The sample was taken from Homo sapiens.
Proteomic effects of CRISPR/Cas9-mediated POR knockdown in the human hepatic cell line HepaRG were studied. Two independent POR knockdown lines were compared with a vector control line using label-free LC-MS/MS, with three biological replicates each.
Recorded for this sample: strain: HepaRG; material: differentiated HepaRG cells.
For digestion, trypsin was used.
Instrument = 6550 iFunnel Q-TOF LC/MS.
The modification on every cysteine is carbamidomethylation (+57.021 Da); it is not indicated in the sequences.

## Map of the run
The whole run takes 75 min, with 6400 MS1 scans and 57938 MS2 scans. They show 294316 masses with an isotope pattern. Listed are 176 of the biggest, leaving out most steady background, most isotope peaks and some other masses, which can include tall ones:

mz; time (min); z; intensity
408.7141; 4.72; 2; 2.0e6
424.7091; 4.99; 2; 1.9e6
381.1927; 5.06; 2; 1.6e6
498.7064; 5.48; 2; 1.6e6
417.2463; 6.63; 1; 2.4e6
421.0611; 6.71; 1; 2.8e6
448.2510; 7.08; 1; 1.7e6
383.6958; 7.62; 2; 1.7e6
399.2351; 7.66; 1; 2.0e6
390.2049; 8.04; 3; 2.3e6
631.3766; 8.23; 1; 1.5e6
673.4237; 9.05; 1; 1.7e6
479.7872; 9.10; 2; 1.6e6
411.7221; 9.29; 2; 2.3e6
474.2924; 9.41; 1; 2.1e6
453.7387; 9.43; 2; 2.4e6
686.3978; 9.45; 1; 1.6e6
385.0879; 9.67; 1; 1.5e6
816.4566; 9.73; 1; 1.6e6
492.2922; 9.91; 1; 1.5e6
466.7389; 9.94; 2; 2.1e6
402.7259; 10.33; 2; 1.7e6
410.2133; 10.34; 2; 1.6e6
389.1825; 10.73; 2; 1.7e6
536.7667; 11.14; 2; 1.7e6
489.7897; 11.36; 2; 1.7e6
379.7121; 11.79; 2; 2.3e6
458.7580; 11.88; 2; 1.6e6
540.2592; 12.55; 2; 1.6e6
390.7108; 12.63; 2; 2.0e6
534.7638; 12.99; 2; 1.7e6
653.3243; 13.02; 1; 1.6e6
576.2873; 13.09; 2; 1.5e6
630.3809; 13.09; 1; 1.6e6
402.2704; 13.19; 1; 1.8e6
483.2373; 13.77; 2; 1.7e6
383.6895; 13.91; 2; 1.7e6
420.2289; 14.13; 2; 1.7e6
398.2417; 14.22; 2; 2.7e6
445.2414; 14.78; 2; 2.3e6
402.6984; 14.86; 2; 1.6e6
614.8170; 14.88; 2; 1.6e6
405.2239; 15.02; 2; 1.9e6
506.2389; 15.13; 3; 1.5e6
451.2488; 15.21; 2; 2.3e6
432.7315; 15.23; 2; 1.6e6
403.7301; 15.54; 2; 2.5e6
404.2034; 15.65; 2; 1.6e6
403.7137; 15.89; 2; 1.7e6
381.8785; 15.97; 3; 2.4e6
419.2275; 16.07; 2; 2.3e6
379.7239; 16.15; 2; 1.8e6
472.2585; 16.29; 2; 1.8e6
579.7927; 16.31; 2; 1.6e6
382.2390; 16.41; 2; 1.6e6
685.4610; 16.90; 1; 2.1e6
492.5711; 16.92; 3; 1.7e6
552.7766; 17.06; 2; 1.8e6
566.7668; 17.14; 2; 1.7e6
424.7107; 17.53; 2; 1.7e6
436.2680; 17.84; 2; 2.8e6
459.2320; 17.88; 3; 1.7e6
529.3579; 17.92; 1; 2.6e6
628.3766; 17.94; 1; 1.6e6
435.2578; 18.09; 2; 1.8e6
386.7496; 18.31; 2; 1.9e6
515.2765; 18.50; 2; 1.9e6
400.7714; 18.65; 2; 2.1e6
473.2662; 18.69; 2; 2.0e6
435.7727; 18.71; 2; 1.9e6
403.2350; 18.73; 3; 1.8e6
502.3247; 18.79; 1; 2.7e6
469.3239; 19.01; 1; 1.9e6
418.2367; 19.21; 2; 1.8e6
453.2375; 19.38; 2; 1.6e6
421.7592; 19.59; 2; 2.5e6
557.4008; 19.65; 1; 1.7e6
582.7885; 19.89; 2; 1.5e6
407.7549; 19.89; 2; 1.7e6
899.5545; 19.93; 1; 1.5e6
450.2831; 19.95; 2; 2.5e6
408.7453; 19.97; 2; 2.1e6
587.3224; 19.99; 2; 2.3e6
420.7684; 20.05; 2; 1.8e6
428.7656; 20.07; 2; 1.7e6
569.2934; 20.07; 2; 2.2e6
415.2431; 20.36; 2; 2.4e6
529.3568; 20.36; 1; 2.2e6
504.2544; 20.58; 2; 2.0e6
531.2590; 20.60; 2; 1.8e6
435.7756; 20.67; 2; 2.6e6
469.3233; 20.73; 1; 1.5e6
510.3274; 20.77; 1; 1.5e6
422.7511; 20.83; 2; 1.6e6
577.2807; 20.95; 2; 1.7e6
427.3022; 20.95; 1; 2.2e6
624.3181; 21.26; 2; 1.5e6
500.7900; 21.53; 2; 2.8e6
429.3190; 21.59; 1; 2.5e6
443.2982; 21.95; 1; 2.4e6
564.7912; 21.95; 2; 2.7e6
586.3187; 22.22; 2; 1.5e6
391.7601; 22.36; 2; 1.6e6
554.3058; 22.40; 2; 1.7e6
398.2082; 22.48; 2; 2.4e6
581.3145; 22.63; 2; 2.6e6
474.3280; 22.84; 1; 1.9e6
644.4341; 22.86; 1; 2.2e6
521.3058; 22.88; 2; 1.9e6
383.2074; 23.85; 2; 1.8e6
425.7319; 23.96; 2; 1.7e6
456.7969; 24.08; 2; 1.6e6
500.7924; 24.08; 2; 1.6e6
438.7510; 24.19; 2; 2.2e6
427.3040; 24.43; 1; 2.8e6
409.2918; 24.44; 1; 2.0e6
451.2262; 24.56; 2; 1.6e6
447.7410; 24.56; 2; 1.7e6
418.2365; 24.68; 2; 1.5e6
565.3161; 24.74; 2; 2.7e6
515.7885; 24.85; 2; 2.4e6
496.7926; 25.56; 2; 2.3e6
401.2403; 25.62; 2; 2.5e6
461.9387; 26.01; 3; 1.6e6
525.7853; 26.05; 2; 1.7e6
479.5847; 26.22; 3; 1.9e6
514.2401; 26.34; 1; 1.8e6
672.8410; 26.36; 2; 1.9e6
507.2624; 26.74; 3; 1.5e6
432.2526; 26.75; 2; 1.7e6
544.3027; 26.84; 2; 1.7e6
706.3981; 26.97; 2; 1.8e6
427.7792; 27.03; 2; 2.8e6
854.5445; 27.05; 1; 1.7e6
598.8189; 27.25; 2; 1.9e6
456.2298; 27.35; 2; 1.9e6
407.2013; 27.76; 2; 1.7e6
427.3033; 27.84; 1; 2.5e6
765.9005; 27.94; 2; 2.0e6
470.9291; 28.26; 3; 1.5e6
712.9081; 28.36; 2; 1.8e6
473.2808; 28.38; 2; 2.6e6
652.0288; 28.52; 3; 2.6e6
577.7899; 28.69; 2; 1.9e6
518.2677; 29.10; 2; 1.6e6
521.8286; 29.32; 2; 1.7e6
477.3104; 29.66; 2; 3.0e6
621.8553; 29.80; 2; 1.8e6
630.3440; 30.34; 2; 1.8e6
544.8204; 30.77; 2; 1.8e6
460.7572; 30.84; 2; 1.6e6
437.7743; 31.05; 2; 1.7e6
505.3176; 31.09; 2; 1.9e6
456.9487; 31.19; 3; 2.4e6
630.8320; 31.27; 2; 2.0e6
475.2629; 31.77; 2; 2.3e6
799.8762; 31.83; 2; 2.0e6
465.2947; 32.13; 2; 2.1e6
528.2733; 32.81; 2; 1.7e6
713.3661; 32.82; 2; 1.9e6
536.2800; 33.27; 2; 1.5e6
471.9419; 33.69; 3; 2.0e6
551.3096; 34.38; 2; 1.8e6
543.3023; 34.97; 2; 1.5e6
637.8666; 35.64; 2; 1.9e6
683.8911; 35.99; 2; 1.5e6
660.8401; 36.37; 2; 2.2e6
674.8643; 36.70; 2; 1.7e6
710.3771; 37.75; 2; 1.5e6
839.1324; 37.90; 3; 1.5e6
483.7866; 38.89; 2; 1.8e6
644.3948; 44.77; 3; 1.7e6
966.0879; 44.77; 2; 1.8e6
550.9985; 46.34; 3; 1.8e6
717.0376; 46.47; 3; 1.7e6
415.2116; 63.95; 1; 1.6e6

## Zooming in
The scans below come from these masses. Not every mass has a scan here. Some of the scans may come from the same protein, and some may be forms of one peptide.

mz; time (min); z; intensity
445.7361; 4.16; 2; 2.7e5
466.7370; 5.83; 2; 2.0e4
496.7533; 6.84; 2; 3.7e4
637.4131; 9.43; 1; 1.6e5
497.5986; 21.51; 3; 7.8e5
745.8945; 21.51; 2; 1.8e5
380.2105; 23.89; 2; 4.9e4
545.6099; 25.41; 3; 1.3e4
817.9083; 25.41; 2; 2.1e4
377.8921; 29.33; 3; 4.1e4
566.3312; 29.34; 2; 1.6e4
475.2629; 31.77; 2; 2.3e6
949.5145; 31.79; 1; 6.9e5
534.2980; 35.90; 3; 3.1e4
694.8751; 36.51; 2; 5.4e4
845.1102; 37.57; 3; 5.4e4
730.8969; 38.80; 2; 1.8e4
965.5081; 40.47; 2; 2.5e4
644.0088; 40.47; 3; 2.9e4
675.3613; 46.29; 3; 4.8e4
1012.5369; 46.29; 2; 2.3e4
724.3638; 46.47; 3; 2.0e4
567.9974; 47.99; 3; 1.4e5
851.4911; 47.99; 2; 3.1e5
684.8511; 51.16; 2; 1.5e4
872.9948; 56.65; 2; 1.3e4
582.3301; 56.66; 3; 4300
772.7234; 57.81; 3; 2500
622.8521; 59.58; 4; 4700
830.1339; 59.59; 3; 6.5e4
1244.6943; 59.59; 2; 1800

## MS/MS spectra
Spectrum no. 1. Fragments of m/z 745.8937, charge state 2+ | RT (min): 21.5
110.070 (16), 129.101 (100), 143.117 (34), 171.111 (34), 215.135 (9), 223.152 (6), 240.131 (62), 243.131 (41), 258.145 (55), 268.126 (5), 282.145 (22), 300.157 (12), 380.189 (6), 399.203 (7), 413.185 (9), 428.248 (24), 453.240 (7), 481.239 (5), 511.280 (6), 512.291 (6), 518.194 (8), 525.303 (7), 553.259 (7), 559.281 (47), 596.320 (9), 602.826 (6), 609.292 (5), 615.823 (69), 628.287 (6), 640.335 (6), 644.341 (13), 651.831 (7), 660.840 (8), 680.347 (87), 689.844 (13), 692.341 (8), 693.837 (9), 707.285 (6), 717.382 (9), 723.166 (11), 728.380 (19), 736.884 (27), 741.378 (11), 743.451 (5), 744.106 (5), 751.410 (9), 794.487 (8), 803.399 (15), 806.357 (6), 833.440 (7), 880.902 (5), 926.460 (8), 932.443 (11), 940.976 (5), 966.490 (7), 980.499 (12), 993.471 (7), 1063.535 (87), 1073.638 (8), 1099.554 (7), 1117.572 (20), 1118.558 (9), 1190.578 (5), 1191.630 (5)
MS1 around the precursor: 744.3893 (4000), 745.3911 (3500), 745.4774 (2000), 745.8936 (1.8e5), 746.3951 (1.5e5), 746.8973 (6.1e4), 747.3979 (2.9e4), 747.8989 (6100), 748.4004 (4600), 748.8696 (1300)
Assignment: AVEKPPQTEHIEL
ID confidence: 0.99
Source protein: Liver carboxylesterase 1 (CES1, P23141)
Interpreted peaks:
- 110.070: imm H
- 143.117: a2+
- 171.111: b2+
- 240.131: int(EK-H2O)
- 243.131: y2-H2O+
- 258.145: int(EK)
- 282.145: b3-H2O+
- 300.157: b3+
- 380.189: int(EHI)
- 428.248: b4+
- 481.239: int(TEHI)
- 511.280: y4+
- 525.303: b5+
- 553.259: int(PPQTE)
- 559.281: b10++
- 596.320: y10++
- 615.823: b11++
- 640.335: y5+
- 651.831: y11-H2O++
- 660.840: y11++
- 680.347: b12++
- 736.884: precursor-H2O++
- 741.378: y6+
- 833.440: b8-H2O+
- 966.490: y8+
- 980.499: b9+
- 1063.535: y9+
- 1099.554: b10-H2O+
- 1117.572: b10+
- 1191.630: y10+

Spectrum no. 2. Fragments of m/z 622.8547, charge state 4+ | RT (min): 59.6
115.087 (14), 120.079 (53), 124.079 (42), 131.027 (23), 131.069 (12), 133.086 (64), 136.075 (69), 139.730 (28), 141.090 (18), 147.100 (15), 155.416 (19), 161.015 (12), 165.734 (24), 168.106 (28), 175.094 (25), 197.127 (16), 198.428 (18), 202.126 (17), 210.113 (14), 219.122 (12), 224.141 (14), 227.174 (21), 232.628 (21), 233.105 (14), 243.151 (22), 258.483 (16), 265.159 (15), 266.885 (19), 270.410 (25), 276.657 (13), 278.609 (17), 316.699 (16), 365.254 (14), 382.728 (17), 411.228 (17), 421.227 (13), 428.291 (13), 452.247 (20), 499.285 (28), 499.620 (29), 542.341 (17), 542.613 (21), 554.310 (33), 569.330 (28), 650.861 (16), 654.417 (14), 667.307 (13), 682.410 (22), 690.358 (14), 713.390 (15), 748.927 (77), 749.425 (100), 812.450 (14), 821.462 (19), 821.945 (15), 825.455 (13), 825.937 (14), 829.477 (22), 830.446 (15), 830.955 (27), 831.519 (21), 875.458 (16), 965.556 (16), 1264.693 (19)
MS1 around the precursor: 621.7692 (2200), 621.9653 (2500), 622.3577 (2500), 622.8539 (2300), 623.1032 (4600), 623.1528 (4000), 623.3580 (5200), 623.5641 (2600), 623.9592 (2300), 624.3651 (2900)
Assignment: IIVENLFYPVTLDVLHQIFSK
ID confidence: 0.90
Source protein: Polypyrimidine tract-binding protein 1 (PTBP1, P26599)
Interpreted peaks:
- 120.079: imm F
- 136.075: imm Y
- 227.174: b2+
- 499.620: y13+++
- 569.330: b5+
- 650.861: y11++
- 654.417: a6+
- 682.410: b6+
- 748.927: y13++
- 749.425: y13++ isotope
- 812.450: b7-NH3+
- 821.462: y14-H2O++
- 821.945: y14-NH3++
- 829.477: b7+
- 830.446: y14++
- 830.955: y14++ isotope

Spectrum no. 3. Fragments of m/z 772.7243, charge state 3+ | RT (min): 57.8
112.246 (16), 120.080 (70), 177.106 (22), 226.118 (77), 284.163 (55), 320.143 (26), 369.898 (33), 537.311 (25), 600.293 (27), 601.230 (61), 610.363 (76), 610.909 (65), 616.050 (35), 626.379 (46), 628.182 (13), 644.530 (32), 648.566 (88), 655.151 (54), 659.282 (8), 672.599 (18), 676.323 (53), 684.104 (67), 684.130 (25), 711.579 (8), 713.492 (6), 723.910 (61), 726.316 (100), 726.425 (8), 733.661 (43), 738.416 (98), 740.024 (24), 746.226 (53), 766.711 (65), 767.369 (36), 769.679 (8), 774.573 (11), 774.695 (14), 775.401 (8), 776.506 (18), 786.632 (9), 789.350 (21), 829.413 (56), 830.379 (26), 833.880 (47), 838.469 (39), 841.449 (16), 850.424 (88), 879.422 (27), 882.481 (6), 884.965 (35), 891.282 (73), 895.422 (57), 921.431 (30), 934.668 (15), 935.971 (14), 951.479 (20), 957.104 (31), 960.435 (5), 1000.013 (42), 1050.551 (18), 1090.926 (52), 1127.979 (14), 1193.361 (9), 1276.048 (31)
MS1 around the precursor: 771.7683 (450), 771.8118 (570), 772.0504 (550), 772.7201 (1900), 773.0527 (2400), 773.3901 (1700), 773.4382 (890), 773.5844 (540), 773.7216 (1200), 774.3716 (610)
Assignment: unassigned

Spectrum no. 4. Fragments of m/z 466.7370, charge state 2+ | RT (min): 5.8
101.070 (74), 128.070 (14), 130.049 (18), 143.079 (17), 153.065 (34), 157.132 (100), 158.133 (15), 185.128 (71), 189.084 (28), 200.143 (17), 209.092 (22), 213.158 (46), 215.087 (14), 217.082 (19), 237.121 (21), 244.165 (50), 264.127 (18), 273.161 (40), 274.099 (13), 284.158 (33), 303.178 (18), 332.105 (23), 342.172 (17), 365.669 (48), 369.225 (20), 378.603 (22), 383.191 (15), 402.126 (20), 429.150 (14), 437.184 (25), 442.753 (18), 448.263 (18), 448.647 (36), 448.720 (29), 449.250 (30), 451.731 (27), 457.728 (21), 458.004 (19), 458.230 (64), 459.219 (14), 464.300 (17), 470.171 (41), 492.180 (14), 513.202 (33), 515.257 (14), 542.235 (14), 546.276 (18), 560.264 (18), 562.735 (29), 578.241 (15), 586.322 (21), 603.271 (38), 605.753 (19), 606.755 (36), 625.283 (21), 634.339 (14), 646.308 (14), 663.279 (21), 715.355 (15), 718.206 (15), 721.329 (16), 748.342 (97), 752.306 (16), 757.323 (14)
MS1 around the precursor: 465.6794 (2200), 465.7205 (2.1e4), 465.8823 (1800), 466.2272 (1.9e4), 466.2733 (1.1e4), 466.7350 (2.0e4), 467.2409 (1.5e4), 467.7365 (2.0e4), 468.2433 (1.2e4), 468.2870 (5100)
Assignment: ALSTNSDPK
ID confidence: 0.85
Source protein: 3-oxoacyl-[acyl-carrier-protein] synthase, mitochondrial (OXSM, Q9NWU1)
Interpreted peaks:
- 157.132: a2+
- 185.128: b2+
- 244.165: y2+
- 342.172: y3-NH3+
- 365.669: y7-H2O++
- 457.728: precursor-H2O++
- 458.230: precursor-NH3++
- 560.264: y5+
- 748.342: y7+

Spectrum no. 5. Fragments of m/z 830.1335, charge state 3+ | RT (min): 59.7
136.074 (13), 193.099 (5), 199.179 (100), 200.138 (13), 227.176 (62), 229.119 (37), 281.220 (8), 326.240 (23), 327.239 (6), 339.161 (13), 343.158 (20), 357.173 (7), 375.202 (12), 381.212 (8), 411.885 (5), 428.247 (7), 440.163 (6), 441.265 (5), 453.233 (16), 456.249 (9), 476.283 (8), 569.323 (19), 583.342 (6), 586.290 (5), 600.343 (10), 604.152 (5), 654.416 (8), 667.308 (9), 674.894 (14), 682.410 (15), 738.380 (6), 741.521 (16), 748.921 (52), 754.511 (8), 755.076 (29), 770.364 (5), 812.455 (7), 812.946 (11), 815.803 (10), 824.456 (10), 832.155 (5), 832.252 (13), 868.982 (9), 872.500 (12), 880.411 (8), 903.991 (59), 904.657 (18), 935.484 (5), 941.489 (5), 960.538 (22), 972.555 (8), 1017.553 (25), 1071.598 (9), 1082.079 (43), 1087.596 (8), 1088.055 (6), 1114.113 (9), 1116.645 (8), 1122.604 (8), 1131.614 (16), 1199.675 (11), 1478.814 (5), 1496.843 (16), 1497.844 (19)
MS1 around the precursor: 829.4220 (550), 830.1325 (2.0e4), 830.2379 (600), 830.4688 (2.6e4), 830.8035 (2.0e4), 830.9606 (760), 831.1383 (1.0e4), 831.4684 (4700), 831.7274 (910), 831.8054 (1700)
The same neutral mass as scan 2, at another charge and at about the same time. Recurring here: that scan's b2+, b5+, b6+ and y13++.
Assignment: IIVENLFYPVTLDVLHQIFSK
ID confidence: 0.90
Source protein: Polypyrimidine tract-binding protein 1 (PTBP1, P26599)
Interpreted peaks:
- 136.074: imm Y
- 199.179: a2+
- 227.176: b2+
- 229.119: int(VE)
- 326.240: b3+
- 343.158: int(VEN)
- 357.173: int(ENL)
- 375.202: int(NLF)
- 381.212: y3+
- 428.247: y7-NH3++
- 476.283: y4-H2O+
- 569.323: b5+
- 600.343: y10++
- 654.416: a6+
- 682.410: b6+
- 748.921: y13++
- 812.455: b7-NH3+
- 824.456: precursor-NH3+++
- 872.500: y7+
- 903.991: y15++
- 960.538: y16++
- 1017.553: y17++
- 1071.598: b9-H2O+
- 1082.079: y18++
- 1122.604: y19-H2O++
- 1131.614: y19++
- 1199.675: y10+
- 1478.814: y13-H2O+
- 1496.843: y13+
- 1497.844: y13+ isotope

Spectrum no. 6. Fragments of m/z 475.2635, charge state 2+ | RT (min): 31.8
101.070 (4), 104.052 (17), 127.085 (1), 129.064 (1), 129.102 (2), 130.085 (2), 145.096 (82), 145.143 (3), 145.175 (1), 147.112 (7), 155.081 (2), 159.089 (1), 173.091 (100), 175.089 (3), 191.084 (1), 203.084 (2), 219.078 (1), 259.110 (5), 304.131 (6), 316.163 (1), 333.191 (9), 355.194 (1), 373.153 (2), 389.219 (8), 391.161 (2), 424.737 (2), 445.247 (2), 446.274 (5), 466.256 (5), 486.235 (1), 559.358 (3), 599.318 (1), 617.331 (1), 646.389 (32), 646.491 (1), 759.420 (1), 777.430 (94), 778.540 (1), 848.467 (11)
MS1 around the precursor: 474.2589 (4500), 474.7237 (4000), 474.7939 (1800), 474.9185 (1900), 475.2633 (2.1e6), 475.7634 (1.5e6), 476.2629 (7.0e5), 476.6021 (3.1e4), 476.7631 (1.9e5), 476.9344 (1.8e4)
Assignment: TAMSLLWK
ID confidence: 0.99
Source protein: Liver carboxylesterase 1 (CES1, P23141)
Interpreted peaks:
- 104.052: imm M
- 129.102: y1-H2O+
- 130.085: y1-NH3+
- 145.096: a2+
- 147.112: y1+
- 155.081: b2-H2O+
- 159.089: imm W
- 173.091: b2+
- 175.089: int(AM-CO)
- 191.084: int(MS-CO)
- 203.084: int(AM)
- 219.078: int(MS)
- 304.131: b3+
- 316.163: y2-NH3+
- 333.191: y2+
- 373.153: b4-H2O+
- 389.219: y6++
- 391.161: b4+
- 424.737: y7++
- 445.247: int(MSLL)
- 446.274: y3+
- 466.256: precursor-H2O++
- 486.235: b5-H2O+
- 559.358: y4+
- 599.318: b6-H2O+
- 617.331: b6+
- 646.389: y5+
- 759.420: y6-H2O+
- 777.430: y6+
- 848.467: y7+

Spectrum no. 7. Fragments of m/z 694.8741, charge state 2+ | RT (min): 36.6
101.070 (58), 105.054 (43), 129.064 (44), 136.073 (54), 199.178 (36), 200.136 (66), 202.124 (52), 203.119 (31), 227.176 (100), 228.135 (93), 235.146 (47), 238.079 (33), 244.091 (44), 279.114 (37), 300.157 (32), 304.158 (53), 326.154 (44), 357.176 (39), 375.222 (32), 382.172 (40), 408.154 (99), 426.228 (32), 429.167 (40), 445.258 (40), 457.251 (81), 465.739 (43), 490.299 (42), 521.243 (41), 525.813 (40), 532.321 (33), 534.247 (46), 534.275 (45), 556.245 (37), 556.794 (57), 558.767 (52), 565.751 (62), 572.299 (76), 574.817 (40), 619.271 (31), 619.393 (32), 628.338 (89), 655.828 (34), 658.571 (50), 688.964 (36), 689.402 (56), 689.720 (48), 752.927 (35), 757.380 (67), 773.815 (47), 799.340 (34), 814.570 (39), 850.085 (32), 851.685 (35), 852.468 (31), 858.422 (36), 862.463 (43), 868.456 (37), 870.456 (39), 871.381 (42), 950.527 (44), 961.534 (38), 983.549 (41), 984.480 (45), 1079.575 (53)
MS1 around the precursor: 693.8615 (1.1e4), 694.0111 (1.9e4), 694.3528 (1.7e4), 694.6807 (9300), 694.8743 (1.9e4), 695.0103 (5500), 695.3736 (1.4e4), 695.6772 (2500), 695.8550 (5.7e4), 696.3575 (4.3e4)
Assignment: INEAVECLLSLK
ID confidence: 0.90
Source protein: Bifunctional glutamate/proline--tRNA ligase (EPRS1, P07814)
Interpreted peaks:
- 200.136: a2+
- 228.135: b2+
- 357.176: b3+
- 572.299: y10-H2O++
- 799.340: b7-NH3+
- 862.463: y7+
- 961.534: y8+
Apparently also in the isolation window: FMELLEPLNER (2+), giving b2+ 279.114, b4+ 521.243, y5+ 628.338, y6+ 757.380, y8+ 983.549

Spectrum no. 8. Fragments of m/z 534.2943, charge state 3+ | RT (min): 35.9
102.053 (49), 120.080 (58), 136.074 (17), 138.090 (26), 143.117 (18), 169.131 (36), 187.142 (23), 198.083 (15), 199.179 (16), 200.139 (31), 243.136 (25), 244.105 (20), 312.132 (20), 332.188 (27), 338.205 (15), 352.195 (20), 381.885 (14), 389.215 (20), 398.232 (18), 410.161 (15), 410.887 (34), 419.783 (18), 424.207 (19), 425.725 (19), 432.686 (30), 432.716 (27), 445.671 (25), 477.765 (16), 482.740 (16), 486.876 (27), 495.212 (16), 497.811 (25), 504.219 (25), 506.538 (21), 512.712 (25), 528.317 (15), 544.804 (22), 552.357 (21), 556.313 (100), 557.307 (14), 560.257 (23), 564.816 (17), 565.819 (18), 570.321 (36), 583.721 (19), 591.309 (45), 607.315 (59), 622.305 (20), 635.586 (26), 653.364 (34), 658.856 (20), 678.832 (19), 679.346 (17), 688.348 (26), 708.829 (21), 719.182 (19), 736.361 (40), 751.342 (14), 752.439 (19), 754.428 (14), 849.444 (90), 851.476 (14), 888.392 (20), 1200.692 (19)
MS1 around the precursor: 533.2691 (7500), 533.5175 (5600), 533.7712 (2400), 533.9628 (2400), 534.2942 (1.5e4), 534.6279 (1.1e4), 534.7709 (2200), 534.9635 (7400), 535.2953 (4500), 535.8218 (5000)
Assignment: LLQSNPVLEAFGNAK
ID confidence: 0.99
Source protein: Unconventional myosin-Ic (MYO1C, O00159) (or a close relative)
Interpreted peaks:
- 120.080: imm F
- 199.179: a2+
- 200.139: y2-H2O+
- 332.188: y3+
- 338.205: b3-NH3+
- 389.215: y4+
- 528.317: a5+
- 556.313: b5+
- 607.315: y6+
- 653.364: b6+
- 679.346: y13-NH3++
- 736.361: y7+
- 752.439: b7+
- 849.444: y8+

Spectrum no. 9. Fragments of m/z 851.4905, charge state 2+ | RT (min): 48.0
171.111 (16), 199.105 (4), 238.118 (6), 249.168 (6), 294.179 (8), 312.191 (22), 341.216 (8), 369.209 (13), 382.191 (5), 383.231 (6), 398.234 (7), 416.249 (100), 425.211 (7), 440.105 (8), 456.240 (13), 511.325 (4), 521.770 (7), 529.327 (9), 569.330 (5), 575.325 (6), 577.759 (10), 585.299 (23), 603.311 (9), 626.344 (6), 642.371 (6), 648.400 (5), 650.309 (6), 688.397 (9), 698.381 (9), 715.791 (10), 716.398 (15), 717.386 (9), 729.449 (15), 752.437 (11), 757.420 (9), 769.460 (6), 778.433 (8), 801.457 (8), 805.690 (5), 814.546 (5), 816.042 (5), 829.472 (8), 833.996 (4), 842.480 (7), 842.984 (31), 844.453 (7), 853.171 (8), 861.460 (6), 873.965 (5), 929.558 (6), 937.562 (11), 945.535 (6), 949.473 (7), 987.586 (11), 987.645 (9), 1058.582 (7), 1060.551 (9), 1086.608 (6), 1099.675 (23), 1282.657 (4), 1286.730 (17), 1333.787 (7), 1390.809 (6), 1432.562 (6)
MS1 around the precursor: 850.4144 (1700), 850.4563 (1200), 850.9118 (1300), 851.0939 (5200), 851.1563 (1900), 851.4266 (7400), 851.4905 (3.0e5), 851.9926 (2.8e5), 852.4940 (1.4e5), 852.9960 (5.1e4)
Assignment: TPIGSFLGSLSLLPATK
ID confidence: 0.99
Source protein: Acetyl-CoA acetyltransferase, mitochondrial (ACAT1, P24752)
Interpreted peaks:
- 171.111: a2+
- 199.105: b2+
- 294.179: b3-H2O+
- 312.191: b3+
- 341.216: a4+
- 369.209: b4+
- 398.234: y4-H2O+
- 416.249: y4+
- 456.240: b5+
- 511.325: y5-H2O+
- 529.327: y5+
- 585.299: b6-H2O+
- 603.311: b6+
- 688.397: a7+
- 698.381: b7-H2O+
- 716.398: b7+
- 729.449: y7+
- 752.437: y15++
- 842.480: precursor-H2O++
- 842.984: precursor-NH3++
- 929.558: y9+
- 1060.551: b11+
- 1099.675: y11+
- 1286.730: b13+
- 1333.787: y13+
- 1390.809: y14+

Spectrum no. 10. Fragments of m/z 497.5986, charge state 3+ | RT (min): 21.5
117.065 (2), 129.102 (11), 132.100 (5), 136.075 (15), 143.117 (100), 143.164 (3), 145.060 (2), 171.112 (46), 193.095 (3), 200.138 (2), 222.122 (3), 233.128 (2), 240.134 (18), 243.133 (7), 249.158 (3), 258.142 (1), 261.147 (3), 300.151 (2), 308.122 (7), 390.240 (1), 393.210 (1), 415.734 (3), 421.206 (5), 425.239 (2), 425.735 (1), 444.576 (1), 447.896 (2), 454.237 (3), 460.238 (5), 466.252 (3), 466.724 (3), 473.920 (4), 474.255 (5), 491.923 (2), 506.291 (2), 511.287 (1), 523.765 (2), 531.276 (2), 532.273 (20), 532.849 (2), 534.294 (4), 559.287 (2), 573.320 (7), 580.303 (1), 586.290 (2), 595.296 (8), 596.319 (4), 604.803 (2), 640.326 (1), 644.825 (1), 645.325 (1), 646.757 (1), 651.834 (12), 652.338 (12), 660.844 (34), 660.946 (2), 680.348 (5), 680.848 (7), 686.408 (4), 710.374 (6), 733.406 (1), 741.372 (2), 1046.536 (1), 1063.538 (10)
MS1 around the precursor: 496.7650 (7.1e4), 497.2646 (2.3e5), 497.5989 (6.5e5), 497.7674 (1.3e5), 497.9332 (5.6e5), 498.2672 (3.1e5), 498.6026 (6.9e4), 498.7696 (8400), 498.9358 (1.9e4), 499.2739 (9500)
Same neutral mass as scan 1, in a different charge state and at about the same time. The peaks in common include that scan's b10++, b12++, y4+, y5+, y6+, y9+, y10++ and y11++.
Assignment: AVEKPPQTEHIEL
ID confidence: 0.99
Source protein: Liver carboxylesterase 1 (CES1, P23141)
Interpreted peaks:
- 132.100: y1+
- 143.117: a2+
- 171.112: b2+
- 240.134: int(EK-H2O)
- 243.133: y2-H2O+
- 258.142: int(EK)
- 261.147: y2+
- 300.151: b3+
- 473.920: y12+++
- 474.255: y12+++ isotope
- 491.923: precursor-NH3+++
- 511.287: y4+
- 523.765: y9-NH3++
- 532.273: y9++
- 559.287: b10++
- 596.319: y10++
- 640.326: y5+
- 651.834: y11-H2O++
- 652.338: y11-NH3++
- 660.844: y11++
- 680.348: b12++
- 680.848: b12++ isotope
- 710.374: y12++
- 741.372: y6+
- 1063.538: y9+
Apparently also in the isolation window: SGYLLPDTK (2+), giving b2+ 145.060, b3+ 308.122, b4+ 421.206, y4+ 460.238, b5+ 534.294, y5+ 573.320, y6+ 686.408

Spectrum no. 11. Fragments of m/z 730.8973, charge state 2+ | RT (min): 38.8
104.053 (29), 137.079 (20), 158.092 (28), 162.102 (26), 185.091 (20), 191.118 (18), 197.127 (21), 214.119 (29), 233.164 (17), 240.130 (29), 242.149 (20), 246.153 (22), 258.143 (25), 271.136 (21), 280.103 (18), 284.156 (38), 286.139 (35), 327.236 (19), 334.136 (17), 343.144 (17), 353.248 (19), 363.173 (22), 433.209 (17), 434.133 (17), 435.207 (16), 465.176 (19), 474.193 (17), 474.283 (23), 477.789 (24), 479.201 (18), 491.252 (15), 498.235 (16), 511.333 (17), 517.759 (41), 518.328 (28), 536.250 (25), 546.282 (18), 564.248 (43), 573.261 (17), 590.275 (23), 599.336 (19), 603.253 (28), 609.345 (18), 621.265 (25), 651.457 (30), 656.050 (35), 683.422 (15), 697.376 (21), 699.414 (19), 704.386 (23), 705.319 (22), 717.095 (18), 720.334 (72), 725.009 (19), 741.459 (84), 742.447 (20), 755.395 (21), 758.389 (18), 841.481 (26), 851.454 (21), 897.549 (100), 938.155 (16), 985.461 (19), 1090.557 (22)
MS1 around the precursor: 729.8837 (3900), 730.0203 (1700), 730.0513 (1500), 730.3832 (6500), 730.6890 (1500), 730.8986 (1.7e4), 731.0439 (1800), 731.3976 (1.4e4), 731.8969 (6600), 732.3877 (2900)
Assignment: ADVMFGVPSVIVAR
ID confidence: 0.25
Source protein: Liver carboxylesterase 1 (CES1, P23141), if the peptide is right
Interpreted peaks:
- 104.053: imm M
- 158.092: y1-NH3+
- 246.153: y2+
- 258.143: a3+
- 286.139: b3+
- 435.207: int(VMFG)
- 536.250: a5+
- 564.248: b5+
- 603.253: b6-H2O+
- 621.265: b6+
- 720.334: b7+
- 741.459: y7+
- 897.549: y9+

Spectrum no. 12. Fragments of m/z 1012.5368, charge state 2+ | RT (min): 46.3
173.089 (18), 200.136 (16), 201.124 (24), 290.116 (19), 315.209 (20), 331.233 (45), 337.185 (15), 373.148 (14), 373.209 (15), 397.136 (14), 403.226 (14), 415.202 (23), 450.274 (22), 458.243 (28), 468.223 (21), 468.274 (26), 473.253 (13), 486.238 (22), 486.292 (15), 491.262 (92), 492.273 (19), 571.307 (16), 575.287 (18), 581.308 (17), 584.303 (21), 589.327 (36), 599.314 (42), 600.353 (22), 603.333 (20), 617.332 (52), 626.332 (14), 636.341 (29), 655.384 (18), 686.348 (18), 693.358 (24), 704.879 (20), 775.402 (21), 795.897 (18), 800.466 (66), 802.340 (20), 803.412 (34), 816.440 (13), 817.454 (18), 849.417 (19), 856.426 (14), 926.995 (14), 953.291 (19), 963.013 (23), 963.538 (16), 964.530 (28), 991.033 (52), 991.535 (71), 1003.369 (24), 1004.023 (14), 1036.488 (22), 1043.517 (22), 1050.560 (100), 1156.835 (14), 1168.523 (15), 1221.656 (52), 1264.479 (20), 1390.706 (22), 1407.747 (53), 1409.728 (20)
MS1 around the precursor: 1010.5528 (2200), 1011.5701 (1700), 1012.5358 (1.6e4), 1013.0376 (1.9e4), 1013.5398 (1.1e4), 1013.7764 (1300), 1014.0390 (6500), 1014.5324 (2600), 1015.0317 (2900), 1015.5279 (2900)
Compared with scan 6, this peptide measures about 1074.55 Da heavier. Shared peaks include that scan's b2+ and b6+. Moved by the same mass: scan 6's y1+ to 1221.656 (y10+ here), y2+ to 1407.747 (y11+ here).
Assignment: TAMSLLWK(+43.01)SYPLVCIAK
ID confidence: 0.90
Source protein: Liver carboxylesterase 1 (CES1, P23141)
Interpreted peaks:
- 173.089: b2+
- 201.124: y2-NH3+
- 290.116: int(AMS)
- 331.233: y3+
- 373.148: b4-H2O+
- 473.253: y4-H2O+
- 486.238: b5-H2O+
- 491.262: y4+
- 599.314: b6-H2O+
- 617.332: b6+
- 800.466: y7+
- 803.412: b7+
- 817.454: y13++
- 963.538: y8+
- 1004.023: precursor-NH3++
- 1043.517: b9-H2O+
- 1050.560: y9+
- 1221.656: y10+
- 1390.706: y11-NH3+
- 1407.747: y11+

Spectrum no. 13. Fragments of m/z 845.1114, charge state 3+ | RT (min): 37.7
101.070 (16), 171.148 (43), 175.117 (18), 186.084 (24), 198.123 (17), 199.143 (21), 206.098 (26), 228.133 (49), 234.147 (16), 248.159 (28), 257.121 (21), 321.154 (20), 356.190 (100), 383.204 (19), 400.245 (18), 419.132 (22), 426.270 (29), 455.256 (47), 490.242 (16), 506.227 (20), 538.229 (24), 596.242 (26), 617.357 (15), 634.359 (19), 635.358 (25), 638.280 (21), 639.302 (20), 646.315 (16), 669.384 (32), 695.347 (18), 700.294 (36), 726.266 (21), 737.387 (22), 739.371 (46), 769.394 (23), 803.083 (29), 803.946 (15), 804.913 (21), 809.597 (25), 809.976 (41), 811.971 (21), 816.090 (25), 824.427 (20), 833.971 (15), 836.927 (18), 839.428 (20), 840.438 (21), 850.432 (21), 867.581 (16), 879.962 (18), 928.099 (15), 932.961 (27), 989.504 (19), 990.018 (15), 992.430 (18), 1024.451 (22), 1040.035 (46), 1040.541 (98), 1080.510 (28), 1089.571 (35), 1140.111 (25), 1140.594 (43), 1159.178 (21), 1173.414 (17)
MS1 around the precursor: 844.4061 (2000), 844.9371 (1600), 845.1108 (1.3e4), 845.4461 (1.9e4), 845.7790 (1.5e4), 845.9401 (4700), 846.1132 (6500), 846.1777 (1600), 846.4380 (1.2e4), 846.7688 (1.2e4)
Assignment: AGQVVTIWAAGAGATHSPPTDLVWK
ID confidence: 0.60
Source protein: Prelamin-A/C (LMNA, P02545), if the peptide is right
Interpreted peaks:
- 101.070: a2+
- 186.084: int(GAG)
- 257.121: b3+
- 356.190: b4+
- 455.256: b5+
- 669.384: b7+
- 737.387: b16-H2O++
- 839.428: precursor-NH3+++
- 932.961: y18++
- 989.504: y19++
- 1040.035: y20++
- 1040.541: y20++ isotope
- 1089.571: y21++

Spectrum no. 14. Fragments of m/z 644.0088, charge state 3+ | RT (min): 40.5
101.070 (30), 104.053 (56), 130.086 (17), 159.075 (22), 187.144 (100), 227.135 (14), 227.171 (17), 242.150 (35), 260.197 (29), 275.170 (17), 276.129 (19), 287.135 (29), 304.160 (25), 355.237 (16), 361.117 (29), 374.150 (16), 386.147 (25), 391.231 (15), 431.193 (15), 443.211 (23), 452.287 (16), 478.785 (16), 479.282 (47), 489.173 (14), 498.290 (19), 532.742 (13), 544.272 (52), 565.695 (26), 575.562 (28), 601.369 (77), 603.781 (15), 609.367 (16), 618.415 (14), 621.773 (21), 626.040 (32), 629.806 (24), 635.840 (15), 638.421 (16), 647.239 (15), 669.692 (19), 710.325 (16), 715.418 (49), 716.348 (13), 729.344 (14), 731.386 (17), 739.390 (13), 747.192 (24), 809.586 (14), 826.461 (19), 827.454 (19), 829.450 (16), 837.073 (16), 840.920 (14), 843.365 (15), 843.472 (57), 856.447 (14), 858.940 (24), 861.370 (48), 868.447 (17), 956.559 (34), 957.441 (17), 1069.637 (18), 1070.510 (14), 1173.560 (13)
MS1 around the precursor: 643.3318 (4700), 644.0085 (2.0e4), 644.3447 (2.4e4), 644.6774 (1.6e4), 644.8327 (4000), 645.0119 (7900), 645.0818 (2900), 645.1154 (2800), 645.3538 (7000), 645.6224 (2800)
Assignment: TISAQNMDILQNPLMIK
ID confidence: 0.90
Source protein: Alpha-N-acetylgalactosaminidase (NAGA, P17050)
Interpreted peaks:
- 101.070: imm Q
- 104.053: imm M
- 130.086: y1-NH3+
- 187.144: a2+
- 260.197: y2+
- 287.135: int(SAQ)
- 361.117: int(NMD)
- 374.150: int(QNM)
- 391.231: y3+
- 478.785: y8++
- 489.173: int(QNMD)
- 601.369: y5+
- 715.418: y6+
- 826.461: y7-NH3+
- 843.365: b8-H2O+
- 843.472: y7+
- 861.370: b8+
- 956.559: y8+
- 957.441: b9-NH3+
- 1069.637: y9+
- 1070.510: b10-NH3+

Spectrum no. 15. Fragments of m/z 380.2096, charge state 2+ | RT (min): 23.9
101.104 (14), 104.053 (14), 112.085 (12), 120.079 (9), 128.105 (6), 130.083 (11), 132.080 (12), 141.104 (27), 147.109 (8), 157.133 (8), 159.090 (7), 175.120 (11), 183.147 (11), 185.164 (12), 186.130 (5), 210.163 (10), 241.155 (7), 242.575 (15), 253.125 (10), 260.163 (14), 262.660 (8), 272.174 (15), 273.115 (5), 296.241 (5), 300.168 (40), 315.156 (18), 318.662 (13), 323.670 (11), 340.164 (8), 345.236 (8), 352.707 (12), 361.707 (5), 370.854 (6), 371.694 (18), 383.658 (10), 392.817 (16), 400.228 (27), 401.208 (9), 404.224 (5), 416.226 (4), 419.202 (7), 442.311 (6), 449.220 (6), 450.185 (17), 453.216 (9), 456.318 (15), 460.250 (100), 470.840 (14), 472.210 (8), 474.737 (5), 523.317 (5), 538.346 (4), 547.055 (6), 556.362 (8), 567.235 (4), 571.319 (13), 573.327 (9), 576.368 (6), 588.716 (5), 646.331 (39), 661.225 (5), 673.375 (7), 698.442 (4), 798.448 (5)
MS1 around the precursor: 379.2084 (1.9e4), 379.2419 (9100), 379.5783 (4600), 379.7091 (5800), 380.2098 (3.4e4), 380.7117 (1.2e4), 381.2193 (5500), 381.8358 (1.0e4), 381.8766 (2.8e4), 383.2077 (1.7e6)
Assignment: GNKTSPR
ID confidence: 0.90
Source protein: Baculoviral IAP repeat-containing protein 1 (NAIP, Q13075)
Interpreted peaks:
- 175.120: y1+
- 272.174: y2+
- 300.168: b3+
- 371.694: precursor-NH3++
- 460.250: y4+
- 571.319: y5-NH3+

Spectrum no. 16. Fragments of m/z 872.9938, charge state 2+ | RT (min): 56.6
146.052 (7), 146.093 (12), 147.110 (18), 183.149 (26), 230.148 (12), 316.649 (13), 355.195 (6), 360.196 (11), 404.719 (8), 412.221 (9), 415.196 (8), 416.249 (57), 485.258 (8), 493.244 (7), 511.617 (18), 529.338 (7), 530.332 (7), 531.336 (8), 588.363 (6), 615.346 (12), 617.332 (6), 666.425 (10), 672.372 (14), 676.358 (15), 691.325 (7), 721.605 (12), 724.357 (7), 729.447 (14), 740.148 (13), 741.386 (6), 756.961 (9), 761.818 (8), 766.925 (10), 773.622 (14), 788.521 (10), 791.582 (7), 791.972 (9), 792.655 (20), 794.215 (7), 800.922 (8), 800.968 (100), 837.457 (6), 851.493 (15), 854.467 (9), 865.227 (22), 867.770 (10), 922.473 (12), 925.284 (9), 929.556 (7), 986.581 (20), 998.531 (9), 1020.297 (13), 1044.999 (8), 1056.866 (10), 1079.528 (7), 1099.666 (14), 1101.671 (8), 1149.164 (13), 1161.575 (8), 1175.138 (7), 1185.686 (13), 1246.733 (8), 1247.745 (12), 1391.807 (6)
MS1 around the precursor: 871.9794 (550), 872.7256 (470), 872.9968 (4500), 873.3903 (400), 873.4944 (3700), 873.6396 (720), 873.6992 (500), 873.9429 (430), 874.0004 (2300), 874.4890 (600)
Against scan 9, the neutral mass is about 43.01 Da heavier. Shared peaks include scan 9's y4+, y5+, y7+, y9+ and y11+. Shifted by that mass: scan 9's b3+ to 355.195, b4+ to 412.221.
Assignment: (+43.01)-TPIGSFLGSLSLLPATK
ID confidence: 0.90
Source protein: Acetyl-CoA acetyltransferase, mitochondrial (ACAT1, P24752)
Interpreted peaks:
- 147.110: y1+
- 230.148: y2-H2O+
- 355.195: b3+
- 412.221: b4+
- 416.249: y4+
- 529.338: y5+
- 615.346: y12-NH3++
- 729.447: y7+
- 741.386: b7-H2O+
- 791.972: y16-H2O++
- 800.968: y16++
- 929.556: y9+
- 986.581: y10+
- 998.531: b10-H2O+
- 1099.666: y11+
- 1246.733: y12+
- 1247.745: y12+ isotope

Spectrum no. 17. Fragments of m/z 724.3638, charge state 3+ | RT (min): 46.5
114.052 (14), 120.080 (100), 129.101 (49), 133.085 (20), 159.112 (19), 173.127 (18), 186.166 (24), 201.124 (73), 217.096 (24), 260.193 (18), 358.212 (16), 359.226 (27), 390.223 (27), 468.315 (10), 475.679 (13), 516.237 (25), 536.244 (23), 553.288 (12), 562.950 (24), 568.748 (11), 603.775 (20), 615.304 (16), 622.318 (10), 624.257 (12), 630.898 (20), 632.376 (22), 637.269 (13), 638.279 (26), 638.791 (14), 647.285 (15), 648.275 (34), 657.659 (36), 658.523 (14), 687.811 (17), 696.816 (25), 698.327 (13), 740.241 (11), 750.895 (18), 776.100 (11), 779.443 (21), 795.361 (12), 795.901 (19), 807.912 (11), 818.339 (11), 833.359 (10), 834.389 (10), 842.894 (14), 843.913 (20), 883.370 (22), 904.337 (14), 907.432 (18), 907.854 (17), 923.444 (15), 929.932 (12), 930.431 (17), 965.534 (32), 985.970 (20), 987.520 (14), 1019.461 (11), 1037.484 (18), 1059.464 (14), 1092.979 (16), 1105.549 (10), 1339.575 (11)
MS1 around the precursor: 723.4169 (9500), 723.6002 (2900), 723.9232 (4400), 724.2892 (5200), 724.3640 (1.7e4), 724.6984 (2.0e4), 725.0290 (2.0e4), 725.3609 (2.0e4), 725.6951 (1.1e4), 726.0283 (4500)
Assignment: TVIGDHGDELFSVFGAPFLK plus a sodium ion in place of a proton (+21.982 Da), site not determined
ID confidence: 0.40
Source protein: Liver carboxylesterase 1 (CES1, P23141), if the peptide is right
Interpreted peaks:
- 120.080: imm F
- 129.101: y1-H2O+
- 173.127: a2+
- 201.124: b2+
- 260.193: y2+
- 358.212: int(PFL)
- 390.223: y7++
- 603.775: b11++
- 632.376: y6+
- 638.279: b12-H2O++
- 647.285: b12++
- 657.659: y18+++
- 687.811: b13-H2O++
- 696.816: b13++
- 779.443: y7+
- 795.361: b8+
- 834.389: b16++
- 965.534: y9+
- 985.970: y18++
- 1059.464: b10+

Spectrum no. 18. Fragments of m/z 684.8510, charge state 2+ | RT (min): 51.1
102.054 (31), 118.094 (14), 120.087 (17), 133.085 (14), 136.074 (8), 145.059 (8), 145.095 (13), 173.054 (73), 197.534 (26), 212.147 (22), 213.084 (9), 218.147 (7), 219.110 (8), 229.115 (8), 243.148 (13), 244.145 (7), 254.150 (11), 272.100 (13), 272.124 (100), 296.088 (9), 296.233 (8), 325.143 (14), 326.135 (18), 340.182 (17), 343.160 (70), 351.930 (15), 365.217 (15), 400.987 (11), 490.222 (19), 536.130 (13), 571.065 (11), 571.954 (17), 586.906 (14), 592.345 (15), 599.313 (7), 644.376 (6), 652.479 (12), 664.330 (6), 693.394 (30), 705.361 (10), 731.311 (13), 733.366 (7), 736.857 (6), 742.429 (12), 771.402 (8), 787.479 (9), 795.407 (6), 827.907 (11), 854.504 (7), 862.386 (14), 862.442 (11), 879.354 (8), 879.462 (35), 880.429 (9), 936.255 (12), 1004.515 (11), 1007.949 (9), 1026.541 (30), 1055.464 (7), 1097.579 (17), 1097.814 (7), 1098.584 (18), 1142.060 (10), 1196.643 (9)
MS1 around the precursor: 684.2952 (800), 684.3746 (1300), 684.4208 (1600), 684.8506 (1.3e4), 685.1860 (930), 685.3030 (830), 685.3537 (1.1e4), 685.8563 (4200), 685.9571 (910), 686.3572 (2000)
Assignment: (+43.01)-EVAFWTNLFAK
ID confidence: 0.90
Source protein: Liver carboxylesterase 1 (CES1, P23141)
Interpreted peaks:
- 102.054: imm E
- 145.059: a1+
- 173.054: b1+
- 218.147: y2+
- 219.110: int(AF)
- 272.124: b2+
- 343.160: b3+
- 365.217: y3+
- 490.222: b4+
- 592.345: y5+
- 693.394: y6+
- 862.442: y7-NH3+
- 879.462: y7+
- 1026.541: y8+
- 1097.579: y9+
- 1098.584: y9+ isotope
- 1196.643: y10+

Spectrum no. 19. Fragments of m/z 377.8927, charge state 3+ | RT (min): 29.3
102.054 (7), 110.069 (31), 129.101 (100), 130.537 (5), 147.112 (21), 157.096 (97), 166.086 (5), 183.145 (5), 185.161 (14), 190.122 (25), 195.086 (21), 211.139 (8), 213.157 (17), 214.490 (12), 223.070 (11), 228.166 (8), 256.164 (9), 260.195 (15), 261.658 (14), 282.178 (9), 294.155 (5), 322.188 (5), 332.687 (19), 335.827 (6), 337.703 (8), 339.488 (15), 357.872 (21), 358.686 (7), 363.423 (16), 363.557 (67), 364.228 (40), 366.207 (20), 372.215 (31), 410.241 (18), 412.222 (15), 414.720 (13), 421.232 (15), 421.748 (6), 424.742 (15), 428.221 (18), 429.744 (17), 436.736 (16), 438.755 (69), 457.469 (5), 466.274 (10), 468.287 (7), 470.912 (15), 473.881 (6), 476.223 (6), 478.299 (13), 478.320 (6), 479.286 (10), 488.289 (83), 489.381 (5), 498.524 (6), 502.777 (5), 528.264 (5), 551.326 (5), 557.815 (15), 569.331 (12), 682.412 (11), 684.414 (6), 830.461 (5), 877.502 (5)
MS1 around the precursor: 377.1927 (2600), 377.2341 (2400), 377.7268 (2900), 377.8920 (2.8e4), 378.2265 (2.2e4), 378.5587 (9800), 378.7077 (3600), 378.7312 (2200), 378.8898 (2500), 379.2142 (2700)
Assignment: (+43.01)-IVGHLTHALK
ID confidence: 0.85
Source protein: Acetyl-CoA acetyltransferase, mitochondrial (ACAT1, P24752)
Interpreted peaks:
- 110.069: imm H
- 129.101: a1+
- 147.112: y1+
- 157.096: b1+
- 195.086: int(GH)
- 228.166: a2+
- 256.164: b2+
- 260.195: y2+
- 294.155: int(VGH)
- 332.687: b6++
- 372.215: precursor-NH3+++
- 410.241: y7++
- 429.744: y8-H2O++
- 436.736: b8++
- 438.755: y8++
- 468.287: y4+
- 479.286: y9-H2O++
- 488.289: y9++
- 551.326: y5-H2O+
- 569.331: y5+
- 682.412: y6+

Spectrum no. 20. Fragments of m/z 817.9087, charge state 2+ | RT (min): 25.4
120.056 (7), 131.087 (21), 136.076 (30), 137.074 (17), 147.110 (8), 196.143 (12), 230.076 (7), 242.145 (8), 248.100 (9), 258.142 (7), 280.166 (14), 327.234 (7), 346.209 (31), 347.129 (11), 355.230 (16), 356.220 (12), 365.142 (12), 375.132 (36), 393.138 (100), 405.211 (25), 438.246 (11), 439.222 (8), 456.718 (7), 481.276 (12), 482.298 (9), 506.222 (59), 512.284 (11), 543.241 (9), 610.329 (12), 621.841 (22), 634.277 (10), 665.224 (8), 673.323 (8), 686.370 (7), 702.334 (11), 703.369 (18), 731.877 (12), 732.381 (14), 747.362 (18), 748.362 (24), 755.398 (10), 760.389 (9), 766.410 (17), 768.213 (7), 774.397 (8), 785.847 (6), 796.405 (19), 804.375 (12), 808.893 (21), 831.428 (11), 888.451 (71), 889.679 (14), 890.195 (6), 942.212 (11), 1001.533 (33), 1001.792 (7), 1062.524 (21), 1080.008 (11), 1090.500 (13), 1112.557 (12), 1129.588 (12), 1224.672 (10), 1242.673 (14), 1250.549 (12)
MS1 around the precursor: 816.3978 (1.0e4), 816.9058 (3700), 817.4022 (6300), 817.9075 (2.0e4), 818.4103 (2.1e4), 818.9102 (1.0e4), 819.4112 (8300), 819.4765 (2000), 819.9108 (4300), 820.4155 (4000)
Assignment: (+43.01)-EGYLQIGANTQAAQK
ID confidence: 0.90
Source protein: Liver carboxylesterase 1 (CES1, P23141)
Interpreted peaks:
- 136.076: imm Y
- 147.110: y1+
- 230.076: b2+
- 258.142: y2-NH3+
- 346.209: y3+
- 355.230: int(LQI)
- 365.142: a3+
- 375.132: b3-H2O+
- 393.138: b3+
- 405.211: int(YLQ)
- 506.222: b4+
- 621.841: y12++
- 634.277: b5+
- 703.369: y13++
- 731.877: y14++
- 732.381: y14++ isotope
- 747.362: b6+
- 760.389: y7+
- 804.375: b7+
- 808.893: precursor-H2O++
- 831.428: y8+
- 888.451: y9+
- 1001.533: y10+
- 1090.500: b10+
- 1112.557: y11-NH3+
- 1129.588: y11+
- 1224.672: y12-H2O+
- 1242.673: y12+

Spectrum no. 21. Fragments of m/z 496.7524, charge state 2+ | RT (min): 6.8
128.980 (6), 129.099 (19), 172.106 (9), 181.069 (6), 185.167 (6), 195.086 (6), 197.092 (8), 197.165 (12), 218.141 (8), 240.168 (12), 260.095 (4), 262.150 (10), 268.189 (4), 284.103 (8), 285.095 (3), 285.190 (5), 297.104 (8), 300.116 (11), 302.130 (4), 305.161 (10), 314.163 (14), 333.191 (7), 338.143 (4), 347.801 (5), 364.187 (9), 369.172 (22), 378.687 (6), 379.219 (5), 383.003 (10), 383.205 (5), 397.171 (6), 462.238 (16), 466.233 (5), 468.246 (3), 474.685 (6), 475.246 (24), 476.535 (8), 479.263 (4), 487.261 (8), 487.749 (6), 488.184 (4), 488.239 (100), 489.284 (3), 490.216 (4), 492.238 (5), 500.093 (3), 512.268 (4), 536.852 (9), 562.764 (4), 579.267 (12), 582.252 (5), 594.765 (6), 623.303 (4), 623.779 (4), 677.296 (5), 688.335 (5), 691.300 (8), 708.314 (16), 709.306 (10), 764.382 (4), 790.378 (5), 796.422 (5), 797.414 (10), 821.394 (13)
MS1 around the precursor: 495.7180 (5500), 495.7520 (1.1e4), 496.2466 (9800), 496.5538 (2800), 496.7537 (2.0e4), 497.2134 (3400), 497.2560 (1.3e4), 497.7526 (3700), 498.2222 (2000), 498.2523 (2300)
Assignment: K(+43.01)LESTESR
ID confidence: 0.75
Close rivals: (+43.01)-KLESTESR (confidence 0.15)
Too few site-determining ions to place the modification firmly.
Source protein: Prelamin-A/C (LMNA, P02545)
Interpreted peaks, taking the likeliest candidate:
- 262.150: y2+
- 285.190: b2+
- 487.749: precursor-H2O++
- 488.239: precursor-NH3++
- 492.238: y4+
- 579.267: y5+
- 708.314: y6+
- 821.394: y7+

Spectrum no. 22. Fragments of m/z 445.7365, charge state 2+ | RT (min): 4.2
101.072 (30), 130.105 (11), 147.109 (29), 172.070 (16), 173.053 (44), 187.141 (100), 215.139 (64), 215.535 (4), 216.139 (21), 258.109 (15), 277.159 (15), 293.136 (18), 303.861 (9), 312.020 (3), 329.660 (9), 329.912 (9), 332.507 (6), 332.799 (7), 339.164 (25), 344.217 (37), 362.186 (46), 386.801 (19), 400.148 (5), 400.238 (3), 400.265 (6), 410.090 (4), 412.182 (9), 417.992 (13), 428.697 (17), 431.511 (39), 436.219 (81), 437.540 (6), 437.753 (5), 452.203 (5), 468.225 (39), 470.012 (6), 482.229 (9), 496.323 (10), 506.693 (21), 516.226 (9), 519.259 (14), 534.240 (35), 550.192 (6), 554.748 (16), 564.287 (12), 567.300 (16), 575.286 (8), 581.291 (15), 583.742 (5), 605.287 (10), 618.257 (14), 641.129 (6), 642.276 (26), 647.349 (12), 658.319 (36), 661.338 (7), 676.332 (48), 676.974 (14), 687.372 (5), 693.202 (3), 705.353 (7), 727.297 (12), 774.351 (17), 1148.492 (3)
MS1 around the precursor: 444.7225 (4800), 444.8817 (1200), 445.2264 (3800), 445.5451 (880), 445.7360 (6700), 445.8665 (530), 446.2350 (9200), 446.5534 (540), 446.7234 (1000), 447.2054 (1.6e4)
Assignment: no confident match

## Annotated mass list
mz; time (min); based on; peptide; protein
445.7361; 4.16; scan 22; not assigned; -
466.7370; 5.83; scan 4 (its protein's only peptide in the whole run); ALSTNSDPK; OXSM (rests on one peptide)
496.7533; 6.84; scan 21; K(+43.01)LESTESR (site uncertain); LMNA
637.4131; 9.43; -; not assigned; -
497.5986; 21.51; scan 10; AVEKPPQTEHIEL; CES1
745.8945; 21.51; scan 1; AVEKPPQTEHIEL; CES1
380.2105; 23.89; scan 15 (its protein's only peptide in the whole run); GNKTSPR; NAIP (rests on one peptide)
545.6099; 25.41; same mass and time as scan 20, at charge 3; (+43.01)-EGYLQIGANTQAAQK; CES1
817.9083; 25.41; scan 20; (+43.01)-EGYLQIGANTQAAQK; CES1
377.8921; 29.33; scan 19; (+43.01)-IVGHLTHALK; ACAT1
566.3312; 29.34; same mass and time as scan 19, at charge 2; (+43.01)-IVGHLTHALK; ACAT1
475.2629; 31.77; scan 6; TAMSLLWK; CES1
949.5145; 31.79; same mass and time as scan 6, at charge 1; TAMSLLWK; CES1
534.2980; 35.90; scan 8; LLQSNPVLEAFGNAK; MYO1C (or a close relative)
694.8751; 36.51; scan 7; INEAVECLLSLK; EPRS1
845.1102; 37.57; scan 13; AGQVVTIWAAGAGATHSPPTDLVWK (uncertain); LMNA, if the peptide is right
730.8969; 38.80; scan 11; ADVMFGVPSVIVAR (only a guess); CES1, if the peptide is right
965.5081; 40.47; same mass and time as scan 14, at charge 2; TISAQNMDILQNPLMIK; NAGA
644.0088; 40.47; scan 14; TISAQNMDILQNPLMIK; NAGA
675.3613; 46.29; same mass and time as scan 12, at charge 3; TAMSLLWK(+43.01)SYPLVCIAK; CES1
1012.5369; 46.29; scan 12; TAMSLLWK(+43.01)SYPLVCIAK; CES1
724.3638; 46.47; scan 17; TVIGDHGDELFSVFGAPFLK and a sodium ion in place of a proton (+21.982 Da), position not fixed by the fragments (only a guess); CES1, if the peptide is right
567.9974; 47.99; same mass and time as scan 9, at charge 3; TPIGSFLGSLSLLPATK; ACAT1
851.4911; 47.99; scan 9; TPIGSFLGSLSLLPATK; ACAT1
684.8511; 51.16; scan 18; (+43.01)-EVAFWTNLFAK; CES1
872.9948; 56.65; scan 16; (+43.01)-TPIGSFLGSLSLLPATK; ACAT1
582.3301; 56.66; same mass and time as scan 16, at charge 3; (+43.01)-TPIGSFLGSLSLLPATK; ACAT1
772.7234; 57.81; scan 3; not assigned; -
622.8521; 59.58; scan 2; IIVENLFYPVTLDVLHQIFSK; PTBP1
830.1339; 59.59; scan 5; IIVENLFYPVTLDVLHQIFSK; PTBP1
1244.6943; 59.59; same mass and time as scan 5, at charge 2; IIVENLFYPVTLDVLHQIFSK; PTBP1

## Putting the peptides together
- Scans 1, 6, 10, 12, 18 and 20: 5 peptides of Liver carboxylesterase 1 (CES1, P23141). These scans cover residues 377-393, 524-538, 543-553 and 555-567 of its 567 residues. Scans 11 and 17 may belong here too.
- Scans 9, 16 and 19: 2 peptides of Acetyl-CoA acetyltransferase, mitochondrial (ACAT1, P24752). These scans cover residues 50-66 and 394-403 of its 427 residues.